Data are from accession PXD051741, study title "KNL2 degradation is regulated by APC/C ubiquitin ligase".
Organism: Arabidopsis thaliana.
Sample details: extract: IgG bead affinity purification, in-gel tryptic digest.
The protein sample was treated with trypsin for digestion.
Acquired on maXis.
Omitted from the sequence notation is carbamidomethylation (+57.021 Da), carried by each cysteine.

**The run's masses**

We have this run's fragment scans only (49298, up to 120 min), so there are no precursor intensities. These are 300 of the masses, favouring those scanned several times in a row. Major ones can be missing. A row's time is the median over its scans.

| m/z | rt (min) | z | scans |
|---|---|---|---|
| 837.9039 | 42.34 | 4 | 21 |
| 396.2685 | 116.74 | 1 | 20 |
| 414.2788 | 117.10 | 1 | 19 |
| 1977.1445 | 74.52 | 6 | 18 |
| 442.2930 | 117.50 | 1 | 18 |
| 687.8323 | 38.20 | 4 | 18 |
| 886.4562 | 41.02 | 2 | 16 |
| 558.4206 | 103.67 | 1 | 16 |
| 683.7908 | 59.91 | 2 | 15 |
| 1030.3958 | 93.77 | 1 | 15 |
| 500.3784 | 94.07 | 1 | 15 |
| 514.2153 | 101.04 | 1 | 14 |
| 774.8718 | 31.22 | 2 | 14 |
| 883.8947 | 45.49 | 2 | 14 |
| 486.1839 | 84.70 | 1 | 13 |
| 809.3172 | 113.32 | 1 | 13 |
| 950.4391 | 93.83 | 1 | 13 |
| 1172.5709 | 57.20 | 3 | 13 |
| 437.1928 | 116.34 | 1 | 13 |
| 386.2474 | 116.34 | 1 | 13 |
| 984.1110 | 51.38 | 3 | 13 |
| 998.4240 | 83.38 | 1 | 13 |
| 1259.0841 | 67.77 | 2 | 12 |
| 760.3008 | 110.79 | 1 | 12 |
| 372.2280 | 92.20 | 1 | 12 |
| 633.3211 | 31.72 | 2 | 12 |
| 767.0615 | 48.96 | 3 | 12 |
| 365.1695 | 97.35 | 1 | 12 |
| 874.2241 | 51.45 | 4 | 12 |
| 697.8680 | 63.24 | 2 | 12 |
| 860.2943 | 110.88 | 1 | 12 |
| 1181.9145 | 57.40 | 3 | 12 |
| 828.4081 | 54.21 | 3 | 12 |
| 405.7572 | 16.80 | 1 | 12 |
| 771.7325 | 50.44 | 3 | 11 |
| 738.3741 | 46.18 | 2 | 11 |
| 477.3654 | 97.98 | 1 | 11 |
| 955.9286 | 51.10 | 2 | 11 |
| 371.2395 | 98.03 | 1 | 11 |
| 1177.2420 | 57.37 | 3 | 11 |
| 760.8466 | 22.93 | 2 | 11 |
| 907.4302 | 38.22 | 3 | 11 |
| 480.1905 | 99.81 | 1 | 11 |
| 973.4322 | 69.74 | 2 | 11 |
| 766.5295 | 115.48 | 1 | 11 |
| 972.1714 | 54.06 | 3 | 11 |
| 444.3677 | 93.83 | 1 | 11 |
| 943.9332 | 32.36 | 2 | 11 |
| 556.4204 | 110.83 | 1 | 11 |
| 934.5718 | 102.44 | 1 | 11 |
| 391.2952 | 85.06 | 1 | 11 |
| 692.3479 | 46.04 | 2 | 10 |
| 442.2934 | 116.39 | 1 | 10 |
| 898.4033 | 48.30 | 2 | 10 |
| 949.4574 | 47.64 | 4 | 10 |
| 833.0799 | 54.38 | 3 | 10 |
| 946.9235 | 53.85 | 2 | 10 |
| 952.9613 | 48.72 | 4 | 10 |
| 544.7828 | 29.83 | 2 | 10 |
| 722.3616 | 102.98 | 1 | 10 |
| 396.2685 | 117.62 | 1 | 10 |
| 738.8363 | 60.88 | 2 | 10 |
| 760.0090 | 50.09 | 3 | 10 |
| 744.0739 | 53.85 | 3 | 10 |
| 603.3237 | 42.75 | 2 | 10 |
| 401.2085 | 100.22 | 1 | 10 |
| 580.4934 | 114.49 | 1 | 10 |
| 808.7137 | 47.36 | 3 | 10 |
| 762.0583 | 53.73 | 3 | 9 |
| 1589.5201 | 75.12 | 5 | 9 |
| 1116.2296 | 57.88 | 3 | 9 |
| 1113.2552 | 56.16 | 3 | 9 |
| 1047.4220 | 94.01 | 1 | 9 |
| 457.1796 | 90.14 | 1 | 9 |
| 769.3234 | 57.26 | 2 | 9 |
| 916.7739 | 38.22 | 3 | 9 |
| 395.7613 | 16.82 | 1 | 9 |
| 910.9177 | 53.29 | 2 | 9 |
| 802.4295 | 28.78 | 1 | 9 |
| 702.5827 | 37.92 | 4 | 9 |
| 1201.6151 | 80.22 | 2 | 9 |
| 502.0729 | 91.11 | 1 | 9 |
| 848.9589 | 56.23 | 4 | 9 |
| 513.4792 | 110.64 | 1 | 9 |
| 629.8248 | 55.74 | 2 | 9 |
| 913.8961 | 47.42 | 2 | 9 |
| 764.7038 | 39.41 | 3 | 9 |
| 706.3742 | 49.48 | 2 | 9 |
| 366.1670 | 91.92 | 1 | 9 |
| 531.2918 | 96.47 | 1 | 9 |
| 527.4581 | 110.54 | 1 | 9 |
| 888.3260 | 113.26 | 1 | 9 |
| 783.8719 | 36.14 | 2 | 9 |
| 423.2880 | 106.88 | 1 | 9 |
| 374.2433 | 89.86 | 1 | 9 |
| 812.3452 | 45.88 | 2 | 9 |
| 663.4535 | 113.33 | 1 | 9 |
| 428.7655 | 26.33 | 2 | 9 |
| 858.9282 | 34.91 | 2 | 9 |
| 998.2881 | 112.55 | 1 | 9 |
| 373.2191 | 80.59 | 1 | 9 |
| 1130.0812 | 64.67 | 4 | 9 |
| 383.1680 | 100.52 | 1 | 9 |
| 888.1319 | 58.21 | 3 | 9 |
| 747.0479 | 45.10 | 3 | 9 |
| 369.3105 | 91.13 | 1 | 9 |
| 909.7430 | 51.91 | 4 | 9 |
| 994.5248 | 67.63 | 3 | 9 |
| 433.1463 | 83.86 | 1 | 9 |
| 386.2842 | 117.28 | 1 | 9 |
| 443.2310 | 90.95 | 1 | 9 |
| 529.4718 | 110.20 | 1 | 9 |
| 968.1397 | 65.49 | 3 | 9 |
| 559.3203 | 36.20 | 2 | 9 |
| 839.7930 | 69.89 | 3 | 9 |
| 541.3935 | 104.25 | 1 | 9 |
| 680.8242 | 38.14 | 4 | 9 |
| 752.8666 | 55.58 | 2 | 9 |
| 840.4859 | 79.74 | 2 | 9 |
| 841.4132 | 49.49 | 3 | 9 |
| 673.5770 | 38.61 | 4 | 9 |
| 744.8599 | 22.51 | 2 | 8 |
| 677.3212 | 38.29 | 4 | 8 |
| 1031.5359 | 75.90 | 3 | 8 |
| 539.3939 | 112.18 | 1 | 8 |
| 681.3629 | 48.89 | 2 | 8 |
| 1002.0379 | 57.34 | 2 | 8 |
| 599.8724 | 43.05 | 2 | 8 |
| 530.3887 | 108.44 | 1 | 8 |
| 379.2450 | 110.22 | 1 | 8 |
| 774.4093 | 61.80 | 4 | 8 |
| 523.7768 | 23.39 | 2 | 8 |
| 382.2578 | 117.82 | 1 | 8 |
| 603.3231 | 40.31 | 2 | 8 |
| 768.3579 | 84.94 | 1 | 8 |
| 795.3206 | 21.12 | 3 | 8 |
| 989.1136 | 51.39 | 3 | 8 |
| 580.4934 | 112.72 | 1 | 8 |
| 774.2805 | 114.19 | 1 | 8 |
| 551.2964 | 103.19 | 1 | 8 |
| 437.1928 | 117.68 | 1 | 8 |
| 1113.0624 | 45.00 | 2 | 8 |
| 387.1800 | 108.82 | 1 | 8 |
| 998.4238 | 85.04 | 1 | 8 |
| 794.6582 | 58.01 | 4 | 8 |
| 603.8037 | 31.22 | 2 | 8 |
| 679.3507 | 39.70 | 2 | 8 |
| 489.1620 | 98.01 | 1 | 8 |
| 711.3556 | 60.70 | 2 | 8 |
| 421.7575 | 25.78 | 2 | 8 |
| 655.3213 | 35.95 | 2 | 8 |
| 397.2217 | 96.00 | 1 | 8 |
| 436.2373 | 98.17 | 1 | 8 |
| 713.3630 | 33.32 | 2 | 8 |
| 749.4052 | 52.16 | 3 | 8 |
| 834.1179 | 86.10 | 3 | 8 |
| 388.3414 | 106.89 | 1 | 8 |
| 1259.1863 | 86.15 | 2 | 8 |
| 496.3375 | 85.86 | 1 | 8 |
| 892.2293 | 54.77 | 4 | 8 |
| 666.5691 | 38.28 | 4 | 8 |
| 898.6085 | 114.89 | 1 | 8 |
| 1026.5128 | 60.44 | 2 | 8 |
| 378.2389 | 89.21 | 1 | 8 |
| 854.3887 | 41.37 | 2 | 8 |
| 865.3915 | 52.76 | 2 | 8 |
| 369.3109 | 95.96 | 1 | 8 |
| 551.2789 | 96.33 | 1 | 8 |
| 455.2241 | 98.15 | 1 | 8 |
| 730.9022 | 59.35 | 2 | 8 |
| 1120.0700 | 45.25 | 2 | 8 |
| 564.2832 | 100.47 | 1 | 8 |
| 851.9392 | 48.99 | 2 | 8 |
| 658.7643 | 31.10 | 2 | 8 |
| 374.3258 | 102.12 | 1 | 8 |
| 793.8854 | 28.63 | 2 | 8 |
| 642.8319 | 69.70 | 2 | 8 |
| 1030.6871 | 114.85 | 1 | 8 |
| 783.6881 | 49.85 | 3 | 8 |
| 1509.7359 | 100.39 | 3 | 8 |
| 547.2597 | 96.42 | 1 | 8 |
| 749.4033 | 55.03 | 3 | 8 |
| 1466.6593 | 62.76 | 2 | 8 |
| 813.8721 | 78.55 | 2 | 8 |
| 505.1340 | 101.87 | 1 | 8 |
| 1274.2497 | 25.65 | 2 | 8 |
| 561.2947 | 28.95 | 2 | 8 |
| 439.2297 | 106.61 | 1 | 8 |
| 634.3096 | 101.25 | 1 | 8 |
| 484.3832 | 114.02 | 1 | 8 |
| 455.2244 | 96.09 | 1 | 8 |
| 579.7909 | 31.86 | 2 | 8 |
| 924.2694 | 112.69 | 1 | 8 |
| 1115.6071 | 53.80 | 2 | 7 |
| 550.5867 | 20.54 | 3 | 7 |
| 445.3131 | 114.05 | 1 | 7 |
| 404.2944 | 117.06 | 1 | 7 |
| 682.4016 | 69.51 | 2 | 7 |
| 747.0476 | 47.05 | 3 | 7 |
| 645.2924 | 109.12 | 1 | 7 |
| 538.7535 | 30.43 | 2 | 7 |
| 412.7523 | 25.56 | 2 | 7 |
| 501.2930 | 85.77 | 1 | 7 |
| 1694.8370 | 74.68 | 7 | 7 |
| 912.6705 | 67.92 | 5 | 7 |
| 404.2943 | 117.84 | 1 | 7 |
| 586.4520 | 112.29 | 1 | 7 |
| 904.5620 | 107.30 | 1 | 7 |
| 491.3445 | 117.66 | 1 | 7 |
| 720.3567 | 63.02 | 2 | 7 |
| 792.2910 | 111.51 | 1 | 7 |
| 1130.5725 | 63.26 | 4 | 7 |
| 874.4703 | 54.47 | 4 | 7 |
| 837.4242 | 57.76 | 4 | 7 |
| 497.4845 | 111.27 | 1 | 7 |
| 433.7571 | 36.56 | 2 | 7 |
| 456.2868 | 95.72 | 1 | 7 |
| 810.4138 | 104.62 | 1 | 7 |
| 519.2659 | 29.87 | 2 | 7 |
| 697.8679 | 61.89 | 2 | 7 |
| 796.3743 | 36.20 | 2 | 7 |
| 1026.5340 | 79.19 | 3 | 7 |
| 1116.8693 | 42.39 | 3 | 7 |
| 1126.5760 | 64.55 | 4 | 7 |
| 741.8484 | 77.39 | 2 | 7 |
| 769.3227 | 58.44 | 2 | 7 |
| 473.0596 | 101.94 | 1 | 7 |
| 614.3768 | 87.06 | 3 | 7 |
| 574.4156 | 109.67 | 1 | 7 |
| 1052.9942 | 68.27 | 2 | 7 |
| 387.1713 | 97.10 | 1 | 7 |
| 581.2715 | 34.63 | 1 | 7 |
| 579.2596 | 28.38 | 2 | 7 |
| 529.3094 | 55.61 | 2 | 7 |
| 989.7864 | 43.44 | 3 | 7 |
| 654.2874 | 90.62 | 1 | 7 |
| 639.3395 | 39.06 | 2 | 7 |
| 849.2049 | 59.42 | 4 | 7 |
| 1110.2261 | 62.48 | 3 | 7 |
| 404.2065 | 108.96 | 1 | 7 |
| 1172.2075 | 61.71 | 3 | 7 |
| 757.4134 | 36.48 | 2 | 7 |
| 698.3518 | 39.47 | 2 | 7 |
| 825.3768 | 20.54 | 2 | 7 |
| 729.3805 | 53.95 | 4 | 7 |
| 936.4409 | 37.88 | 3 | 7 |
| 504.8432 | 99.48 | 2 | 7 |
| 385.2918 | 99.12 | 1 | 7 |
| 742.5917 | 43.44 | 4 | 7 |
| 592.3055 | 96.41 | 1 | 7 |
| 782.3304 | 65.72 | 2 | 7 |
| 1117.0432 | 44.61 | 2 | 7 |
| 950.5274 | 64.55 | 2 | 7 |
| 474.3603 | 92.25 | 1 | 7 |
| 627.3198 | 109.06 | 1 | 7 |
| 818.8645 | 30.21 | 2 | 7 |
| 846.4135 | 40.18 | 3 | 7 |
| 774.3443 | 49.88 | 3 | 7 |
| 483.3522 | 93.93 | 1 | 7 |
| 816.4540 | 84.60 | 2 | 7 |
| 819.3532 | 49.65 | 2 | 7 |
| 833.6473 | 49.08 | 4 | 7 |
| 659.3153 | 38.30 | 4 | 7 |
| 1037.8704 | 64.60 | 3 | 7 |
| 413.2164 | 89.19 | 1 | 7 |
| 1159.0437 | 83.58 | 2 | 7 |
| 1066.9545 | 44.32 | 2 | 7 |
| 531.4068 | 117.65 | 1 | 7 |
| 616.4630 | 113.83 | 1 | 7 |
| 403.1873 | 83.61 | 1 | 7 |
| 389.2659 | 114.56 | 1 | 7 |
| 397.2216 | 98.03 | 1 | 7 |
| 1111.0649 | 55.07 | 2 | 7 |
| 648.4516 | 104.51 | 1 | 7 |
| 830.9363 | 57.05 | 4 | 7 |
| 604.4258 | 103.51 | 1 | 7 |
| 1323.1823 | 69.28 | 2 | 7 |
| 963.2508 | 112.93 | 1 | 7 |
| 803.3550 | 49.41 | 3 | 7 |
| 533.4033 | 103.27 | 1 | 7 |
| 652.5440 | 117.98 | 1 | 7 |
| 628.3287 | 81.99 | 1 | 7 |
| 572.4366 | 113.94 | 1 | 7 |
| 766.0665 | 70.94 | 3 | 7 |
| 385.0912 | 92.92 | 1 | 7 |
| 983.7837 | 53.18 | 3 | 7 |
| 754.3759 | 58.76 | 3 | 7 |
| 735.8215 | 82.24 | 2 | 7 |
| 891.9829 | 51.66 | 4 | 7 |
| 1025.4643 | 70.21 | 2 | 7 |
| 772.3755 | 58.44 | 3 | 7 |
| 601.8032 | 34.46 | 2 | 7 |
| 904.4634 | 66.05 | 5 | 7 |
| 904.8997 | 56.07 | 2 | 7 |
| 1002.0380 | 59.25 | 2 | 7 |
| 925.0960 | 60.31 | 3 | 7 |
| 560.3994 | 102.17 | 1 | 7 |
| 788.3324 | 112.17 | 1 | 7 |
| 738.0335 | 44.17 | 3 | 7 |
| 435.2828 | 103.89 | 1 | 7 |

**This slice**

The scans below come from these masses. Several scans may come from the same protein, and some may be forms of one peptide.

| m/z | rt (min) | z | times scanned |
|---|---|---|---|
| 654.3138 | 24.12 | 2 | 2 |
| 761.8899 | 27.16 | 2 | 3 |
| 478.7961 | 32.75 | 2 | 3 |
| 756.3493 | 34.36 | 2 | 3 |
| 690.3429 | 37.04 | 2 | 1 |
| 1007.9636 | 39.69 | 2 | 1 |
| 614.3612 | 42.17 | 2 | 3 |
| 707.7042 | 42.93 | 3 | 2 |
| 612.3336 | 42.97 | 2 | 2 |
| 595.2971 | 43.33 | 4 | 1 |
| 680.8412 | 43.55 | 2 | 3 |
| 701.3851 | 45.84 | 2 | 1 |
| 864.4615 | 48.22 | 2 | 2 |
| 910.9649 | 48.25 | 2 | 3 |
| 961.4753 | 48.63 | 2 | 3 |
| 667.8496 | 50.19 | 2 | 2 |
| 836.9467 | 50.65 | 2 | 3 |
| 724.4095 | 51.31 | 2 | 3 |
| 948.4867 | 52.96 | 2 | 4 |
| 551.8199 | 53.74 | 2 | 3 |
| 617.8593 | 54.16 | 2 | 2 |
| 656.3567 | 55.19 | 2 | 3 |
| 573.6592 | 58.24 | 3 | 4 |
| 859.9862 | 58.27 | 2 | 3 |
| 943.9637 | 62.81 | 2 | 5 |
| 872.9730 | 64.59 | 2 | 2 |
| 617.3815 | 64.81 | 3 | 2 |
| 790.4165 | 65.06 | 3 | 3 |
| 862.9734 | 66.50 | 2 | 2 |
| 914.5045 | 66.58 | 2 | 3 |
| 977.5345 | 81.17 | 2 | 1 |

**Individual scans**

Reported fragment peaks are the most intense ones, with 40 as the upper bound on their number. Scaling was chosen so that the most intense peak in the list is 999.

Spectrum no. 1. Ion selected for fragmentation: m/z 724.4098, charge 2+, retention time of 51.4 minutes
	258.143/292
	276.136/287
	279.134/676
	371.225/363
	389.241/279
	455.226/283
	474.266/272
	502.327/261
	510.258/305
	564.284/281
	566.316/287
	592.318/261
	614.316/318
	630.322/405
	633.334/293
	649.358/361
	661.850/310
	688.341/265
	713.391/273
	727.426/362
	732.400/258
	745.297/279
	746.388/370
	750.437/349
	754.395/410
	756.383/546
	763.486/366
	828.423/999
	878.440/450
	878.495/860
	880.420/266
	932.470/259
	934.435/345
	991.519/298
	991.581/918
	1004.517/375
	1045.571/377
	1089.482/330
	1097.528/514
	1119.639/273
Proposed sequence: ISGAQIQTFLLEK - near certain, 99%
Marked peaks:
m/z 991.581: y(8)
m/z 878.495: y(7)
m/z 371.225: y(3)-H2O
m/z 750.437: y(6)
m/z 258.143: b(3)
m/z 389.241: y(3)
m/z 1119.639: y(9)
m/z 502.327: y(4)

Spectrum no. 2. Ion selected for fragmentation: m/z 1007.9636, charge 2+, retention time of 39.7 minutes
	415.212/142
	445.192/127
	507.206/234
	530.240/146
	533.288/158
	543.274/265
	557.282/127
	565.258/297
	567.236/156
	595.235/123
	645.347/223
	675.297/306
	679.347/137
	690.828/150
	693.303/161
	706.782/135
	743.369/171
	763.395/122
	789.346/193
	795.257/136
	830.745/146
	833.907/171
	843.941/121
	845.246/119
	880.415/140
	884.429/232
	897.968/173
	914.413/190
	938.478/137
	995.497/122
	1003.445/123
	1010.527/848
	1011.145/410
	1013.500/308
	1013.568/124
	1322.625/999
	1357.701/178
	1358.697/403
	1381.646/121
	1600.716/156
Proposed sequence: VSVEDYPTENFSNVSAEK - very likely, 90%
Marked peaks:
m/z 1322.625: y(12)
m/z 675.297: b(6)-H2O
m/z 507.206: internal-VEDY
m/z 693.303: b(6)
m/z 533.288: y(5)
m/z 1600.716: y(14)
m/z 530.240: b(5)
m/z 415.212: b(4)
m/z 995.497: y(9)

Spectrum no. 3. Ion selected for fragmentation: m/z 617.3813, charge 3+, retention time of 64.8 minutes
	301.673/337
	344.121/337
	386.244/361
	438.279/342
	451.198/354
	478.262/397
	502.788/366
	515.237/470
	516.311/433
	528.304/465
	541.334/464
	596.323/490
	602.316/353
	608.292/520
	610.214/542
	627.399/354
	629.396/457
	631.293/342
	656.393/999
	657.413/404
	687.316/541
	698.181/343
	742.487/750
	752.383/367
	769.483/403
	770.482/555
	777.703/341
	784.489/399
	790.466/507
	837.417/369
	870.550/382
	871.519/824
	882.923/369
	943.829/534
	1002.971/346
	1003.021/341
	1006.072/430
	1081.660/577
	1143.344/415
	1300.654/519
Proposed sequence: KIESVVLPLELLQQLK - very likely, 90%
Marked peaks:
m/z 656.393: b(6)
m/z 871.519: y(7)
m/z 742.487: y(6)
m/z 1081.660: y(9)
m/z 541.334: y(9)++
m/z 629.396: y(5)
m/z 516.311: y(4)
m/z 769.483: b(7)

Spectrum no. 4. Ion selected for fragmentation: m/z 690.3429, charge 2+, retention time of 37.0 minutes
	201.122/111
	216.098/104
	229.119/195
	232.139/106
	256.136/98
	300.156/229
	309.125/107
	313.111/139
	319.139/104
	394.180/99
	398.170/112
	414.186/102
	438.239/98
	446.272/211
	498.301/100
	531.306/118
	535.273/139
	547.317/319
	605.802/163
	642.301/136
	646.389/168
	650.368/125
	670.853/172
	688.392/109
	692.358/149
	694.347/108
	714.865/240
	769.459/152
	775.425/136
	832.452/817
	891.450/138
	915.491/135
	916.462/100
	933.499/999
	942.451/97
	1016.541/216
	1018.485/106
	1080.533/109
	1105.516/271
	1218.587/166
Proposed sequence: DLAM(+15.99)TGEVTLTGR - near certain, 99%
Marked peaks:
m/z 933.499: y(9)
m/z 832.452: y(8)
m/z 547.317: y(5)
m/z 300.156: b(3)
m/z 1016.541: y(10)-CH4SO
m/z 446.272: y(4)
m/z 229.119: b(2)
m/z 646.389: y(6)
m/z 775.425: y(7)
m/z 915.491: y(9)-H2O
m/z 201.122: a(2)
m/z 1080.533: y(10)
m/z 232.139: y(2)
m/z 916.462: y(9)-NH3

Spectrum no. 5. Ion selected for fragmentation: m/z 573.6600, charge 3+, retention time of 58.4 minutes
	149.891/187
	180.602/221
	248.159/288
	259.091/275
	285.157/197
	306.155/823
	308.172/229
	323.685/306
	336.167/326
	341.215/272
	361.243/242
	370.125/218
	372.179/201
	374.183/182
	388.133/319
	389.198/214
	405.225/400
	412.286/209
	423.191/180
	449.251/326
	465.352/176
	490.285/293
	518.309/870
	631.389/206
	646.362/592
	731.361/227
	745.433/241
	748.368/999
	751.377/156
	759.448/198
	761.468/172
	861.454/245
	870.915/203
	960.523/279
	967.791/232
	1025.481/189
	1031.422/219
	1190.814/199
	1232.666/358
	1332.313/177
Proposed sequence: IPAHVLQVIEEELTK - near certain, 99%
Marked peaks:
m/z 748.368: y(6)
m/z 518.309: b(5)
m/z 306.155: internal-PAH
m/z 646.362: internal-PAHVLQ
m/z 405.225: internal-PAHV
m/z 388.133: internal-EEE
m/z 490.285: y(4)
m/z 248.159: y(2)
m/z 960.523: y(8)
m/z 341.215: internal-VLQ
m/z 861.454: y(7)
m/z 361.243: y(3)
m/z 308.172: internal-AHV
m/z 370.125: internal-EEE-H2O
m/z 631.389: b(6)
m/z 759.448: b(7)

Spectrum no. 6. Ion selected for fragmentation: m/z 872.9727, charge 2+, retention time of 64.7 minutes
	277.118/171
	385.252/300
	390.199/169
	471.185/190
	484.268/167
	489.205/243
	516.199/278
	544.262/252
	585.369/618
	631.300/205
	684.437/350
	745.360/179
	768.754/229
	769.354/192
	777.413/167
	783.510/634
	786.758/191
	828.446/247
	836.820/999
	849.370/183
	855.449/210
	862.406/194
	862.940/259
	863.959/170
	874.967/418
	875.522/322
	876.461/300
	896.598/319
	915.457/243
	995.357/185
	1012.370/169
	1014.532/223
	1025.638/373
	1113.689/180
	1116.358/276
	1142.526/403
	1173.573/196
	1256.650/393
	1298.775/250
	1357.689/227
Proposed sequence: GSSAGSSVSELVVSLIPR - very likely, 90%
Marked peaks:
m/z 783.510: y(7)
m/z 585.369: y(5)
m/z 1025.638: y(9)
m/z 684.437: y(6)
m/z 896.598: y(8)
m/z 385.252: y(3)
m/z 516.199: b(7)-H2O
m/z 1298.775: y(12)
m/z 849.370: b(10)
m/z 863.959: precursor-H2O++

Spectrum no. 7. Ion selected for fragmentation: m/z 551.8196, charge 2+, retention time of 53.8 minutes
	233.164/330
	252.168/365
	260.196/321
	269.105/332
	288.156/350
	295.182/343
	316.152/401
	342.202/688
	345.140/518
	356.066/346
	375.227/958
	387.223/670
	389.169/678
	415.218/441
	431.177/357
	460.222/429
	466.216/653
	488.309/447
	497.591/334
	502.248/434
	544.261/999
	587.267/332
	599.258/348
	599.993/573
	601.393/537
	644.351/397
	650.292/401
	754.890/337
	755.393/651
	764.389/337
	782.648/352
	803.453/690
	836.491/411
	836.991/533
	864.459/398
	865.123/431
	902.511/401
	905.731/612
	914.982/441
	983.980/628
Proposed sequence: LSVSDIIDIK - near certain, 99%
Marked peaks:
m/z 375.227: y(3)
m/z 803.453: y(7)
m/z 342.202: internal-DII
m/z 389.169: internal-SVSD
m/z 387.223: b(4)
m/z 601.393: y(5)
m/z 488.309: y(4)
m/z 415.218: internal-VSDI
m/z 502.248: b(5)
m/z 316.152: internal-SDI
m/z 902.511: y(8)
m/z 260.196: y(2)

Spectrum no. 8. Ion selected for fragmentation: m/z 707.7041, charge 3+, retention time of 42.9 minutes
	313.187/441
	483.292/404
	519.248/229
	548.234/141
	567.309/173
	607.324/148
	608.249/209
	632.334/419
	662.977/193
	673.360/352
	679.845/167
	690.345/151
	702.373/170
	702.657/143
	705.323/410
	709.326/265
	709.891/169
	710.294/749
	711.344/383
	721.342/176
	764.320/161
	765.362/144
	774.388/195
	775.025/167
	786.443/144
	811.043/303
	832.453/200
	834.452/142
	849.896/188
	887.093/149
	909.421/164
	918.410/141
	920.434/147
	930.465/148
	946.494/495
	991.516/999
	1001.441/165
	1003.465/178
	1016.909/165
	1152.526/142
Proposed sequence: AEAQILHANNLNSLLTNER - very likely, 90%
Marked peaks:
m/z 946.494: y(8)
m/z 632.334: y(5)
m/z 519.248: y(4)
m/z 832.453: y(7)
m/z 679.845: y(12)++
m/z 930.465: b(9)-H2O
m/z 834.452: b(8)

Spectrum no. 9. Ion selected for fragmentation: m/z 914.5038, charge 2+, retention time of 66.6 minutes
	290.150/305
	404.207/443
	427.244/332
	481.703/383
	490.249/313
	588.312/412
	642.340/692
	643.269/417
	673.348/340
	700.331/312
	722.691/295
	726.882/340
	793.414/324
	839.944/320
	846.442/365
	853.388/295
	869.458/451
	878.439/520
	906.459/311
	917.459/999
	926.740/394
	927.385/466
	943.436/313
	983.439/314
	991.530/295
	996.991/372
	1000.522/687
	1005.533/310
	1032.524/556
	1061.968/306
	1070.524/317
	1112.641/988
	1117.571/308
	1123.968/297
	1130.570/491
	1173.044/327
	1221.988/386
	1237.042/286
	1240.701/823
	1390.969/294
Proposed sequence: FNLNVQAVNVLLDNVR - toss-up, 60%
Marked peaks:
m/z 1112.641: y(10)
m/z 1240.701: y(11)
m/z 1000.522: b(9)
m/z 869.458: b(8)-NH3
m/z 588.312: b(5)

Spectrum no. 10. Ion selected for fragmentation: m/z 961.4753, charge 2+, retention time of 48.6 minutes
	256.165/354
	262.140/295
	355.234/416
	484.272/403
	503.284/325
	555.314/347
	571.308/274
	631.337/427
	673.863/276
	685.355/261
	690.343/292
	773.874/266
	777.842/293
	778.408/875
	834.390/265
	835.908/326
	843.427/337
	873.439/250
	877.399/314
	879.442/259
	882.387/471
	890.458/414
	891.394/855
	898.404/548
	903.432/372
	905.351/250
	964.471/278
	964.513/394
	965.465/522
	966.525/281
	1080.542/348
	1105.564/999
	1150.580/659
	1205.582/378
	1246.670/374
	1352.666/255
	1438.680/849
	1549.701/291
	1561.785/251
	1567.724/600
Proposed sequence: ALAVESSNADSVFQQLDK - near certain, 99%
Marked peaks:
m/z 778.408: y(6)
m/z 1438.680: y(13)
m/z 1150.580: y(10)
m/z 1567.724: y(14)
m/z 631.337: y(5)
m/z 355.234: b(4)
m/z 484.272: b(5)
m/z 964.513: y(8)
m/z 256.165: b(3)
m/z 843.427: b(9)
m/z 503.284: y(4)
m/z 262.140: y(2)
m/z 1549.701: y(14)-H2O
m/z 571.308: b(6)

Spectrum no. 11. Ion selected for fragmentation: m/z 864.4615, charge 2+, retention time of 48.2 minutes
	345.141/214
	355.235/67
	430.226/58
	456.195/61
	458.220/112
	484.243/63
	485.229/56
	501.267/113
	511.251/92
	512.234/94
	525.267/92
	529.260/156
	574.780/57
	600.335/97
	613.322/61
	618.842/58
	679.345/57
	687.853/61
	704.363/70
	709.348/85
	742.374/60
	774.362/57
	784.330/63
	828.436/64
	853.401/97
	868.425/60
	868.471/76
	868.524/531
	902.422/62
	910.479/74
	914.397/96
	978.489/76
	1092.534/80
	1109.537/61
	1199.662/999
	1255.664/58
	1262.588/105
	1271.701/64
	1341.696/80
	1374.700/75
Proposed sequence: TENLAPAGLGAGLTSLDK - toss-up, 60%
Marked peaks:
m/z 1199.662: y(13)
m/z 345.141: b(3)
m/z 529.260: b(5)
m/z 501.267: a(5)
m/z 458.220: b(4)
m/z 600.335: y(13)++
m/z 512.234: b(5)-NH3
m/z 511.251: b(5)-H2O
m/z 978.489: b(11)-NH3
m/z 679.345: b(7)-H2O

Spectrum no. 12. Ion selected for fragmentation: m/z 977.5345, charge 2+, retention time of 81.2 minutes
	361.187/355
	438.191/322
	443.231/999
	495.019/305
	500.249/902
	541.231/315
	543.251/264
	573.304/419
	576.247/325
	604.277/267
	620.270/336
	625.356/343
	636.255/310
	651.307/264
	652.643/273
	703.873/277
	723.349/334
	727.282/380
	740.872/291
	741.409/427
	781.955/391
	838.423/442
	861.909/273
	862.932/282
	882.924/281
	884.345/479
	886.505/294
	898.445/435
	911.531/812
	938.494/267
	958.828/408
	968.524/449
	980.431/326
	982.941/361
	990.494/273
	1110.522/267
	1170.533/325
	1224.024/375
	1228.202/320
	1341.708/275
Proposed sequence: (-17.03)-QFIAGISELTPDAVQILR - toss-up, 60%
Marked peaks:
m/z 443.231: b(4)
m/z 500.249: b(5)
m/z 911.531: y(8)
m/z 968.524: precursor-H2O++

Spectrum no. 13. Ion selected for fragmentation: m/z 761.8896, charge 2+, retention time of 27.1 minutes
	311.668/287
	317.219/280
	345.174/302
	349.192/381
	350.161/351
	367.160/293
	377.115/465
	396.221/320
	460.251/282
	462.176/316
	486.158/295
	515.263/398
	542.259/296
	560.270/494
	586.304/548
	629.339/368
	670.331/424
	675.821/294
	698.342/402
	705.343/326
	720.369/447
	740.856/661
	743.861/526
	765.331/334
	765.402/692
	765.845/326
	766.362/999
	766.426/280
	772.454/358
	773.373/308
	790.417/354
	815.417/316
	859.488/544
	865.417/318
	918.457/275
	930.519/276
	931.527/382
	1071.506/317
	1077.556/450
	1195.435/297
Proposed sequence: VSTSAM(+15.99)ASSISPAIGK - very likely, 90%
Marked peaks:
m/z 859.488: y(9)
m/z 1077.556: y(11)
m/z 772.454: y(8)
m/z 317.219: y(3)
m/z 930.519: y(10)

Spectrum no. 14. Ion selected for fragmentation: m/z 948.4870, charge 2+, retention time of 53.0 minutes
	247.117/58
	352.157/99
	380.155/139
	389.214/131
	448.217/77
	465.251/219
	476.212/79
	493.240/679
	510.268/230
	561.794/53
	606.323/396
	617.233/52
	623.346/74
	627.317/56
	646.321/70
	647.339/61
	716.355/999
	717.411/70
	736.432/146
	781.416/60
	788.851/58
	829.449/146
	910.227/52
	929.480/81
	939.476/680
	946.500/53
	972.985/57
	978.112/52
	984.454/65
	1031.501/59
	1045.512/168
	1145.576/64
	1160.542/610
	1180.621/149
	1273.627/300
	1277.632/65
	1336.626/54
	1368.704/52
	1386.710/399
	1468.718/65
Proposed sequence: QGPNILLDDTLPTEVDR - very likely, 90%
Marked peaks:
m/z 716.355: y(6)
m/z 939.476: precursor-H2O++
m/z 493.240: b(5)-NH3
m/z 1160.542: y(10)
m/z 1386.710: y(12)
m/z 606.323: b(6)-NH3
m/z 1273.627: y(11)
m/z 510.268: b(5)
m/z 1045.512: y(9)
m/z 1180.621: b(11)
m/z 829.449: y(7)
m/z 736.432: b(7)
m/z 380.155: b(4)-NH3
m/z 389.214: y(3)
m/z 623.346: b(6)
m/z 1368.704: y(12)-H2O

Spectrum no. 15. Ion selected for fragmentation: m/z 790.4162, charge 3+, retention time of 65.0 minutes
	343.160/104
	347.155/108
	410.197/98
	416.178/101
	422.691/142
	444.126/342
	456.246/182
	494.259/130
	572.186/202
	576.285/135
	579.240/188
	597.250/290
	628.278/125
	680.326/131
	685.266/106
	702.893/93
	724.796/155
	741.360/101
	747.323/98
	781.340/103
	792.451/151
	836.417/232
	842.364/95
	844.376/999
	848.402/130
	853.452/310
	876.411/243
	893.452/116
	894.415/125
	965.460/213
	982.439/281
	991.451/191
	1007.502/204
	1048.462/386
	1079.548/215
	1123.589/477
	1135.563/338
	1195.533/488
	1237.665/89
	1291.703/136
Proposed sequence: IPVSSAPPGSWVLIEGVDASIM(+15.99)K - very likely, 90%
Marked peaks:
m/z 836.417: y(8)
m/z 1079.548: b(11)
m/z 965.460: y(9)
m/z 1291.703: b(13)
m/z 680.326: y(6)
m/z 494.259: y(4)
m/z 410.197: y(8)-NH3++

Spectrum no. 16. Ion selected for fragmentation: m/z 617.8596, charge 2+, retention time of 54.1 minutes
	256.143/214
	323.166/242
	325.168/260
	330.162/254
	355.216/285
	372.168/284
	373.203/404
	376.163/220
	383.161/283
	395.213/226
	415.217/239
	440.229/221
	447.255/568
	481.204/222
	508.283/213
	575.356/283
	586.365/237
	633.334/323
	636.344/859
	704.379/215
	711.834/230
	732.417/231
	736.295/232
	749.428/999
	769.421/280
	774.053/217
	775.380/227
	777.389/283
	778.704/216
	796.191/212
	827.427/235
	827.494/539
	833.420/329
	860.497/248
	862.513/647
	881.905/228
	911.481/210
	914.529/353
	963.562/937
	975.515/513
Proposed sequence: TGITILQSFVR - near certain, 99%
Marked peaks:
m/z 749.428: y(6)
m/z 963.562: y(8)
m/z 636.344: y(5)
m/z 862.513: y(7)
m/z 373.203: b(4)
m/z 508.283: y(4)

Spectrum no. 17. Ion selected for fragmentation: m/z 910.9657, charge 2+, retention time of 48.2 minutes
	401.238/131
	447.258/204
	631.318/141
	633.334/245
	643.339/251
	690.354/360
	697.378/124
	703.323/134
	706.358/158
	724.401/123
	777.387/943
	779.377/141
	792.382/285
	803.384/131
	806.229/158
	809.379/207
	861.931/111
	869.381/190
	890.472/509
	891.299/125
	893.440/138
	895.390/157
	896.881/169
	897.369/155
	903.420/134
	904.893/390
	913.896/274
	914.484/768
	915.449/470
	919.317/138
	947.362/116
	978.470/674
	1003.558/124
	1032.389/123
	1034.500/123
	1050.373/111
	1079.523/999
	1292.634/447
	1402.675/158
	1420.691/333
Proposed sequence: SITVQNVTPTFDELEK - very likely, 90%
Marked peaks:
m/z 1079.523: y(9)
m/z 978.470: y(8)
m/z 1292.634: y(11)
m/z 1420.691: y(12)
m/z 643.339: b(6)
m/z 1402.675: y(12)-H2O
m/z 703.323: internal-PTFDEL
m/z 401.238: b(4)
m/z 724.401: b(7)-H2O

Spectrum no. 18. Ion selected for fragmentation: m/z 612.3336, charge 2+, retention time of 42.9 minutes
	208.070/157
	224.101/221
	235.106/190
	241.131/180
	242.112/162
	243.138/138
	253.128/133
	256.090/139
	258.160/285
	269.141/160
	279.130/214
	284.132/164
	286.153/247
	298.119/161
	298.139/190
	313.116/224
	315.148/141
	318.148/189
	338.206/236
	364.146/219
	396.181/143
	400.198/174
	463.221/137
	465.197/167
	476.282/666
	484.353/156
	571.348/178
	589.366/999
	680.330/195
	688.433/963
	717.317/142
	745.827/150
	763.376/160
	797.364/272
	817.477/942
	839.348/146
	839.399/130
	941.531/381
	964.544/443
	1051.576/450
Proposed sequence: ATSFEVISTLR - near certain, 99%
Marked peaks:
m/z 589.366: y(5)
m/z 688.433: y(6)
m/z 817.477: y(7)
m/z 476.282: y(4)
m/z 1051.576: y(9)
m/z 964.544: y(8)
m/z 235.106: internal-SF
m/z 465.197: internal-TSFE
m/z 242.112: b(3)-H2O
m/z 463.221: internal-SFEV

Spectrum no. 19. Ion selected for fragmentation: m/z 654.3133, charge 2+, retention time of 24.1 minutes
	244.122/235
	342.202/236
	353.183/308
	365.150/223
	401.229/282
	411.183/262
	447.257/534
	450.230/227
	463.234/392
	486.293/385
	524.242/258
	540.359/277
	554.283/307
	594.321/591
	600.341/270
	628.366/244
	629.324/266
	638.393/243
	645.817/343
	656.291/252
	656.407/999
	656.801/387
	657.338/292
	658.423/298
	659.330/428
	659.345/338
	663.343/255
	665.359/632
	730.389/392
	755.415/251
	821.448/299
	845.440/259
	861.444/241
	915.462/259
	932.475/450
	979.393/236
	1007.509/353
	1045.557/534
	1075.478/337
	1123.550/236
Proposed sequence: GQDADGVAFQTAK - very likely, 90%
Marked peaks:
m/z 665.359: y(6)
m/z 594.321: y(5)
m/z 447.257: y(4)
m/z 1007.509: y(10)
m/z 821.448: y(8)

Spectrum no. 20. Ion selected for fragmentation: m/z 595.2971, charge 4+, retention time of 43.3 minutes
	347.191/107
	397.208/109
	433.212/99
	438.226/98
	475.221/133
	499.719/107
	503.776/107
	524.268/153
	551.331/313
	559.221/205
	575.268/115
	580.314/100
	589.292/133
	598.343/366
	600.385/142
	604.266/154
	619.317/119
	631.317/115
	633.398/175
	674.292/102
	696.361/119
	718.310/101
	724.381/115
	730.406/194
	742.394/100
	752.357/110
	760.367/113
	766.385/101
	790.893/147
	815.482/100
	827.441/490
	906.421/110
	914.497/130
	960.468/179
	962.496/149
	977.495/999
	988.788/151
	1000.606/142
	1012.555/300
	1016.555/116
Proposed sequence: VM(+15.99)IDESNLADYVGKPVFHAEK - very likely, 90%
Marked peaks:
m/z 827.441: y(7)
m/z 1012.555: y(9)
m/z 604.266: b(5)
m/z 475.221: b(4)
m/z 631.317: y(5)
m/z 760.367: y(20)+++
m/z 347.191: y(3)

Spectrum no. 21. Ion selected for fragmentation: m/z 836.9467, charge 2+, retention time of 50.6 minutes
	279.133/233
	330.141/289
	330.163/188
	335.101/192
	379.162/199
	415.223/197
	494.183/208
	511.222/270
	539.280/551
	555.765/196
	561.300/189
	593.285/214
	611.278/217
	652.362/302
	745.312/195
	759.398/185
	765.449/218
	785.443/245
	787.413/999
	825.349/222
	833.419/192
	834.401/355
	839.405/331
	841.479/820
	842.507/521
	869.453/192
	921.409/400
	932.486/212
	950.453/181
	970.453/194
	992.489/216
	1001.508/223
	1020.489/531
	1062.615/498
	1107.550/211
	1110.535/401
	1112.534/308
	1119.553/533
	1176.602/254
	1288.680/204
Proposed sequence: VPGNENPSILISFASK - very likely, 90%
Marked peaks:
m/z 787.413: y(15)++
m/z 539.280: y(5)
m/z 1062.615: y(10)
m/z 652.362: y(6)
m/z 765.449: y(7)
m/z 611.278: b(6)
m/z 1288.680: y(12)-NH3

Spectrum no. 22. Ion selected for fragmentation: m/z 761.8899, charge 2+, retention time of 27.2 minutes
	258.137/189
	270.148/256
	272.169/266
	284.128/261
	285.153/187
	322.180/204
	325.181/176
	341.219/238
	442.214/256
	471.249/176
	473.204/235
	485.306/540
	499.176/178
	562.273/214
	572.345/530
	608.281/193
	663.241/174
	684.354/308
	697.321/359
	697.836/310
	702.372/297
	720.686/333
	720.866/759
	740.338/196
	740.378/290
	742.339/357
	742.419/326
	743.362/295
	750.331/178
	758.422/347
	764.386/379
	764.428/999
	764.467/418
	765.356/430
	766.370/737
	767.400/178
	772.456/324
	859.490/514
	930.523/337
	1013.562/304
The same precursor as scan 13 and at about the same time. Shared peaks include that scan's y(8), y(9) and y(10).
Proposed sequence: VSTSAM(+15.99)ASSISPAIGK - very likely, 90%
Marked peaks:
m/z 485.306: y(5)
m/z 572.345: y(6)
m/z 859.490: y(9)
m/z 930.523: y(10)
m/z 772.456: y(8)
m/z 1013.562: y(11)-CH4SO
m/z 270.148: b(3)-H2O

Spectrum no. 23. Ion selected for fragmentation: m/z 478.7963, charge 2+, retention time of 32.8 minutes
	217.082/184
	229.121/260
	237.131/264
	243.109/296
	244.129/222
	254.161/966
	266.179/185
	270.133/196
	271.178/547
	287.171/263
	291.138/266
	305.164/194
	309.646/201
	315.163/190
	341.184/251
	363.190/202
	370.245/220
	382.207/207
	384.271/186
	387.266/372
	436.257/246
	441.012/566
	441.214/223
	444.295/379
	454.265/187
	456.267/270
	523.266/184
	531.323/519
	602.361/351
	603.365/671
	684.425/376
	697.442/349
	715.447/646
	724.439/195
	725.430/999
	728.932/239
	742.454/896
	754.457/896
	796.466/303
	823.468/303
Proposed sequence: QLIASGVLR - near certain, 99%
Marked peaks:
m/z 715.447: y(7)
m/z 271.178: y(2)-NH3
m/z 531.323: y(5)
m/z 444.295: y(4)
m/z 387.266: y(3)
m/z 602.361: y(6)
m/z 697.442: y(7)-H2O
m/z 244.129: internal-SGV
m/z 370.245: y(3)-NH3
m/z 315.163: internal-ASGV

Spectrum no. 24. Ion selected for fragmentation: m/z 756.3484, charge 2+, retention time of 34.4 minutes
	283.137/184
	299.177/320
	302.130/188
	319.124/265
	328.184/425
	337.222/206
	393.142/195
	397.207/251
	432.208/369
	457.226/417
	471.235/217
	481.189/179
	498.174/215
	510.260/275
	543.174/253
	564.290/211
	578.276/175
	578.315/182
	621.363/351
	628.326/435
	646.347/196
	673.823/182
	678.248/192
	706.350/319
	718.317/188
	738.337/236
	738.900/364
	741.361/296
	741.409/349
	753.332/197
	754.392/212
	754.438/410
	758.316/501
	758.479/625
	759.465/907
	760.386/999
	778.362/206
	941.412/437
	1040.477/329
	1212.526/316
Proposed sequence: LWGDVYYHSDTR - very likely, 90%
Marked peaks:
m/z 941.412: y(7)
m/z 1040.477: y(8)
m/z 1212.526: y(10)
m/z 778.362: y(6)

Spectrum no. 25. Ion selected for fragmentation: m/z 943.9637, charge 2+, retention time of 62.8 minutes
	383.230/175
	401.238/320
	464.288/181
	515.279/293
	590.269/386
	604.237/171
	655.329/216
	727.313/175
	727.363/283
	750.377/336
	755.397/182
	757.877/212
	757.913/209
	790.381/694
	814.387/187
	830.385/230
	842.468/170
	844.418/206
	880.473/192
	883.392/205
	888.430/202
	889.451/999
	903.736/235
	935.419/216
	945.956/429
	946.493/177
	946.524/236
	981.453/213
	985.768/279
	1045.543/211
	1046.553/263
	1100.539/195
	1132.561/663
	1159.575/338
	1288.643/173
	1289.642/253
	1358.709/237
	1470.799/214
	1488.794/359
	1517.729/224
Proposed sequence: GLAEDIENGVVSIDWNR - very likely, 90%
Marked peaks:
m/z 889.451: y(7)
m/z 790.381: y(6)
m/z 590.269: y(4)
m/z 1159.575: y(10)
m/z 1046.553: y(9) iso1
m/z 1289.642: y(11) iso1
m/z 981.453: b(10)-NH3
m/z 1045.543: y(9)
m/z 814.387: y(14)-H2O++
m/z 1288.643: y(11)

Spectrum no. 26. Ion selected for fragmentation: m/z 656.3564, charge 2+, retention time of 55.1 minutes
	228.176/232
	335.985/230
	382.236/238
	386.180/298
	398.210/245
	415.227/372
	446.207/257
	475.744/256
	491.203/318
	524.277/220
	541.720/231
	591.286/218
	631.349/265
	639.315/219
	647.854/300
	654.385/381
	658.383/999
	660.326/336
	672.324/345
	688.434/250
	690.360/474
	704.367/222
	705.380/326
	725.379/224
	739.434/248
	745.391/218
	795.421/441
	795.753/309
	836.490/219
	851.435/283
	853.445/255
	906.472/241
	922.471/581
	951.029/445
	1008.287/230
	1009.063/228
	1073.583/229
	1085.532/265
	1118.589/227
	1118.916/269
Proposed sequence: IIYAFISNWGK - near certain, 99%
Marked peaks:
m/z 922.471: y(8)
m/z 851.435: y(7)
m/z 1085.532: y(9)
m/z 704.367: y(6)
m/z 591.286: y(5)

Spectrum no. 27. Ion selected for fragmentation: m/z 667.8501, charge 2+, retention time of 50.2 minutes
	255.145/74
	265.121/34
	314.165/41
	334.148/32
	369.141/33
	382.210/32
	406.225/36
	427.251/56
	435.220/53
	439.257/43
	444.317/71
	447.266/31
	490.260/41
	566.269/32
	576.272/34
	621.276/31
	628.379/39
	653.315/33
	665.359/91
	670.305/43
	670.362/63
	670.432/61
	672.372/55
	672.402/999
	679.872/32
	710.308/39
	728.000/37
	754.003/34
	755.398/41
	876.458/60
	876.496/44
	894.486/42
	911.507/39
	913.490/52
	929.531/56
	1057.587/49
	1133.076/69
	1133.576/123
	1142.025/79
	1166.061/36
Proposed sequence: NYQQEVEALLK - very likely, 90%
Marked peaks:
m/z 444.317: y(4)
m/z 929.531: y(8)
m/z 1057.587: y(9)
m/z 911.507: y(8)-H2O

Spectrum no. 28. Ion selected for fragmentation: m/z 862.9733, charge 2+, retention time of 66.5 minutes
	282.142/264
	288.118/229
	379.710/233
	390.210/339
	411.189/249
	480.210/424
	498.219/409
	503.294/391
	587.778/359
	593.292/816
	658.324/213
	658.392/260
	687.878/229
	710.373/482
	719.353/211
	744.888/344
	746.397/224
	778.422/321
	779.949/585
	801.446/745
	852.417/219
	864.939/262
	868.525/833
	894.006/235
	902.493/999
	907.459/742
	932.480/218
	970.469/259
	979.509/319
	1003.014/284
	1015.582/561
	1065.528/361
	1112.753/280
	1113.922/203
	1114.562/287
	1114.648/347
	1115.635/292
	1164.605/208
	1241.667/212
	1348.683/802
Proposed sequence: (-17.03)-QGLESLVITPISQASAK - very likely, 90%
Marked peaks:
m/z 902.493: y(9)
m/z 593.292: b(6)-H2O
m/z 801.446: y(8)
m/z 1015.582: y(10)
m/z 710.373: b(7)
m/z 480.210: b(5)-H2O
m/z 498.219: b(5)
m/z 1114.648: y(11)
m/z 282.142: b(3)
m/z 411.189: b(4)

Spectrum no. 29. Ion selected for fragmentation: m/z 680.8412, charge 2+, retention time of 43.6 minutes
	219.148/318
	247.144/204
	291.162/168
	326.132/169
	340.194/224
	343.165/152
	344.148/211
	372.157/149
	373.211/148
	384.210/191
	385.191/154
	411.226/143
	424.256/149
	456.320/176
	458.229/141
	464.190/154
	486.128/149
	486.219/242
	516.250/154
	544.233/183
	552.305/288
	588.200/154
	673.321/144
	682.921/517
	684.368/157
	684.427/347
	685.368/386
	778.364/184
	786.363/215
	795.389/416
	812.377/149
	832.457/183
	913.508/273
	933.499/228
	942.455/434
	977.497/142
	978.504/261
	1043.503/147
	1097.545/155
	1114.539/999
Proposed sequence: VFATFNEELYK - near certain, 99%
Marked peaks:
m/z 1114.539: y(9)
m/z 942.455: y(7)
m/z 795.389: y(6)
m/z 219.148: a(2)
m/z 552.305: y(4)
m/z 486.219: internal-NEEL
m/z 247.144: b(2)
m/z 778.364: y(6)-NH3
m/z 1043.503: y(8)

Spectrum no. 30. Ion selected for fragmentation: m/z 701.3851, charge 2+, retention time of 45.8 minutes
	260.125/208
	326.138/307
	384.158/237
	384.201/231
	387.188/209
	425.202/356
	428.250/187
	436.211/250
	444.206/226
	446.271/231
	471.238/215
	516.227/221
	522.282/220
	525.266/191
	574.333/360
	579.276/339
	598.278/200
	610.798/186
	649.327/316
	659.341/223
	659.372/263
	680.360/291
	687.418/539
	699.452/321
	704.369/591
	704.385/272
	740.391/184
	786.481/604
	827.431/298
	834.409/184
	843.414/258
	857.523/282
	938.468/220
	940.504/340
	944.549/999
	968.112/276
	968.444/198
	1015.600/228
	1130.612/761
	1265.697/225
Proposed sequence: ATVDASAVIQSAIR - near certain, 99%
Marked peaks:
m/z 944.549: y(9)
m/z 1130.612: y(11)
m/z 786.481: y(7)
m/z 687.418: y(6)
m/z 574.333: y(5)
m/z 857.523: y(8)
m/z 446.271: y(4)
m/z 1015.600: y(10)
m/z 387.188: b(4)
m/z 598.278: b(7)-H2O
m/z 428.250: internal-VIQS

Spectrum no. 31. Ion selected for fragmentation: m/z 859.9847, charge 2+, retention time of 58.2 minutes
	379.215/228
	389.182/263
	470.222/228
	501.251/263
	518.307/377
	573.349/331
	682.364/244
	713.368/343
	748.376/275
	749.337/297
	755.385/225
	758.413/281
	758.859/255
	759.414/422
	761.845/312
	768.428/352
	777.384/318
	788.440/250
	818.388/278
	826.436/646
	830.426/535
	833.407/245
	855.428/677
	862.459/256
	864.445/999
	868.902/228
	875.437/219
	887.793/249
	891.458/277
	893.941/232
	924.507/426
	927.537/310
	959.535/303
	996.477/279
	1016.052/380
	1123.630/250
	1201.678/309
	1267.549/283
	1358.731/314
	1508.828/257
Proposed sequence: IPAHVLQVIEEELTK - very likely, 90%
Marked peaks:
m/z 518.307: b(5)
m/z 1358.731: b(12)
m/z 1201.678: y(10)
m/z 748.376: y(6)
m/z 1508.828: y(13)

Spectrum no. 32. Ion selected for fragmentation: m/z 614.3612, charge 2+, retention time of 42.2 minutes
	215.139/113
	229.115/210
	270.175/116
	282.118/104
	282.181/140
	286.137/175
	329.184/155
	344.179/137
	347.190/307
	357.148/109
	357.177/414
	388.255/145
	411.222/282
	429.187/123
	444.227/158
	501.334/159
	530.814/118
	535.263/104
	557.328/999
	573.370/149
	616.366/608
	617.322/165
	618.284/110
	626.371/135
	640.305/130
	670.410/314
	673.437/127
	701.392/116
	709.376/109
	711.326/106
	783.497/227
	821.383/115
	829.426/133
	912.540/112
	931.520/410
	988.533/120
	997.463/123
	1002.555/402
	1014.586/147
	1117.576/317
Proposed sequence: LTTEIIPLAEK - near certain, 99%
Marked peaks:
m/z 557.328: y(5)
m/z 670.410: y(6)
m/z 347.190: y(3)
m/z 411.222: internal-PLAE
m/z 783.497: y(7)
m/z 329.184: y(3)-H2O
m/z 282.181: internal-PLA
m/z 344.179: internal-TEI
m/z 215.139: b(2)
m/z 912.540: y(8)

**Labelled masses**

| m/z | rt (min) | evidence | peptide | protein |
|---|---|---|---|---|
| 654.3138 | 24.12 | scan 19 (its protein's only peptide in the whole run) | GQDADGVAFQTAK | hypothetical protein (A0A7G2DX04) (rests on one peptide) |
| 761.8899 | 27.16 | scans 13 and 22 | VSTSAM(+15.99)ASSISPAIGK | TPR2 |
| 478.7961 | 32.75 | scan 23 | QLIASGVLR | At3g26560 |
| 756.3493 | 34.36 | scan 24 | LWGDVYYHSDTR | CLO |
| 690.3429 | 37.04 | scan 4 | DLAM(+15.99)TGEVTLTGR | LON1 (or a close relative) |
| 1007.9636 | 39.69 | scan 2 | VSVEDYPTENFSNVSAEK | JMJ14 |
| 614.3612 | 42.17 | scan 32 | LTTEIIPLAEK | RAD50 |
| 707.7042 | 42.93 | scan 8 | AEAQILHANNLNSLLTNER | RBR1 |
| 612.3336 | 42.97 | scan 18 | ATSFEVISTLR | LON1 |
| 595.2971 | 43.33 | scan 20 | VM(+15.99)IDESNLADYVGKPVFHAEK | LON1 |
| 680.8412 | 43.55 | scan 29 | VFATFNEELYK | TPR2 |
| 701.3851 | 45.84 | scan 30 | ATVDASAVIQSAIR | VIII-A |
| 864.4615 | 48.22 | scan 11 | TENLAPAGLGAGLTSLDK (uncertain) | FMT, if the peptide is right |
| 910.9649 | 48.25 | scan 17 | SITVQNVTPTFDELEK | At4g08350 |
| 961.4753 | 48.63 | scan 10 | ALAVESSNADSVFQQLDK | RAD50 |
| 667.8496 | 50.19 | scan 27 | NYQQEVEALLK | RAD50 |
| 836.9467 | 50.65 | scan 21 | VPGNENPSILISFASK | CHC2 (or a close relative) |
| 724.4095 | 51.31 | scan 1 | ISGAQIQTFLLEK | VIII-A (or a close relative) |
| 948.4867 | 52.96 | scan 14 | QGPNILLDDTLPTEVDR | CLO |
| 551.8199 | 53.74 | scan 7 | LSVSDIIDIK | SCC3 |
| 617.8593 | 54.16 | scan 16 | TGITILQSFVR | VIII-A |
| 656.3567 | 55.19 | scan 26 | IIYAFISNWGK | CHC2 |
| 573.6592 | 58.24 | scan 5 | IPAHVLQVIEEELTK | LON1 |
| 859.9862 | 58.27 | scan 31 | IPAHVLQVIEEELTK | LON1 |
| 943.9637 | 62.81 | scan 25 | GLAEDIENGVVSIDWNR | CLO (or a close relative) |
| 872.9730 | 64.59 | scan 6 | GSSAGSSVSELVVSLIPR | TIO |
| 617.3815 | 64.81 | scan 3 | KIESVVLPLELLQQLK | Uncharacterized protein At2g25800 (O82317) |
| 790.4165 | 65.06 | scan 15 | IPVSSAPPGSWVLIEGVDASIM(+15.99)K | CLO (or a close relative) |
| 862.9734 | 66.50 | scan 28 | (-17.03)-QGLESLVITPISQASAK | At3g26560 |
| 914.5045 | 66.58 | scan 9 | FNLNVQAVNVLLDNVR (uncertain) | CHC2 (or a close relative), if the peptide is right |
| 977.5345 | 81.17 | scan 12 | (-17.03)-QFIAGISELTPDAVQILR (uncertain) | Uncharacterized protein At2g25800 (O82317), if the peptide is right |

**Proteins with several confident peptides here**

- Scans 1, 16 and 30: 3 peptides of Myosin-3 (VIII-A, F4I507). These scans cover residues 316-328, 856-866 and 902-915 of its 1153 residues. 1 of the peptides could also come from a close relative.
- Scans 4, 5, 18, 20 and 31: 4 peptides of Lon protease homolog 1, mitochondrial (LON1, P93655). These scans cover residues 232-242, 371-385, 727-747 and 862-874 of its 940 residues. 1 of the peptides could also come from a close relative.
- Scans 10, 27 and 32: 3 peptides of DNA repair protein RAD50 (RAD50, Q9SL02). These scans cover residues 727-744, 755-765 and 960-970 of its 1316 residues.
- Scans 13, 22 and 29: 2 peptides of Topless-related protein 2 (TPR2, Q9LRZ0). These scans cover residues 103-113 and 686-701 of its 1131 residues.
- Scans 14, 15, 24 and 25: 4 peptides of 110 kDa U5 small nuclear ribonucleoprotein component CLO (CLO, Q9LNC5). These scans cover residues 357-368, 553-575, 709-725 and 754-770 of its 987 residues. 2 of the peptides could also come from a close relative.
- Scans 21 and 26: 2 peptides of Clathrin heavy chain 2 (CHC2, Q0WLB5). These scans cover residues 216-231 and 1230-1240 of its 1703 residues. 1 of the peptides could also come from a close relative. Scan 9 may belong here too.
- Scans 23 and 28: 2 peptides of Probable pre-mRNA-splicing factor ATP-dependent RNA helicase DEAH5 (At3g26560, Q38953). These scans cover residues 355-363 and 819-835 of its 1168 residues.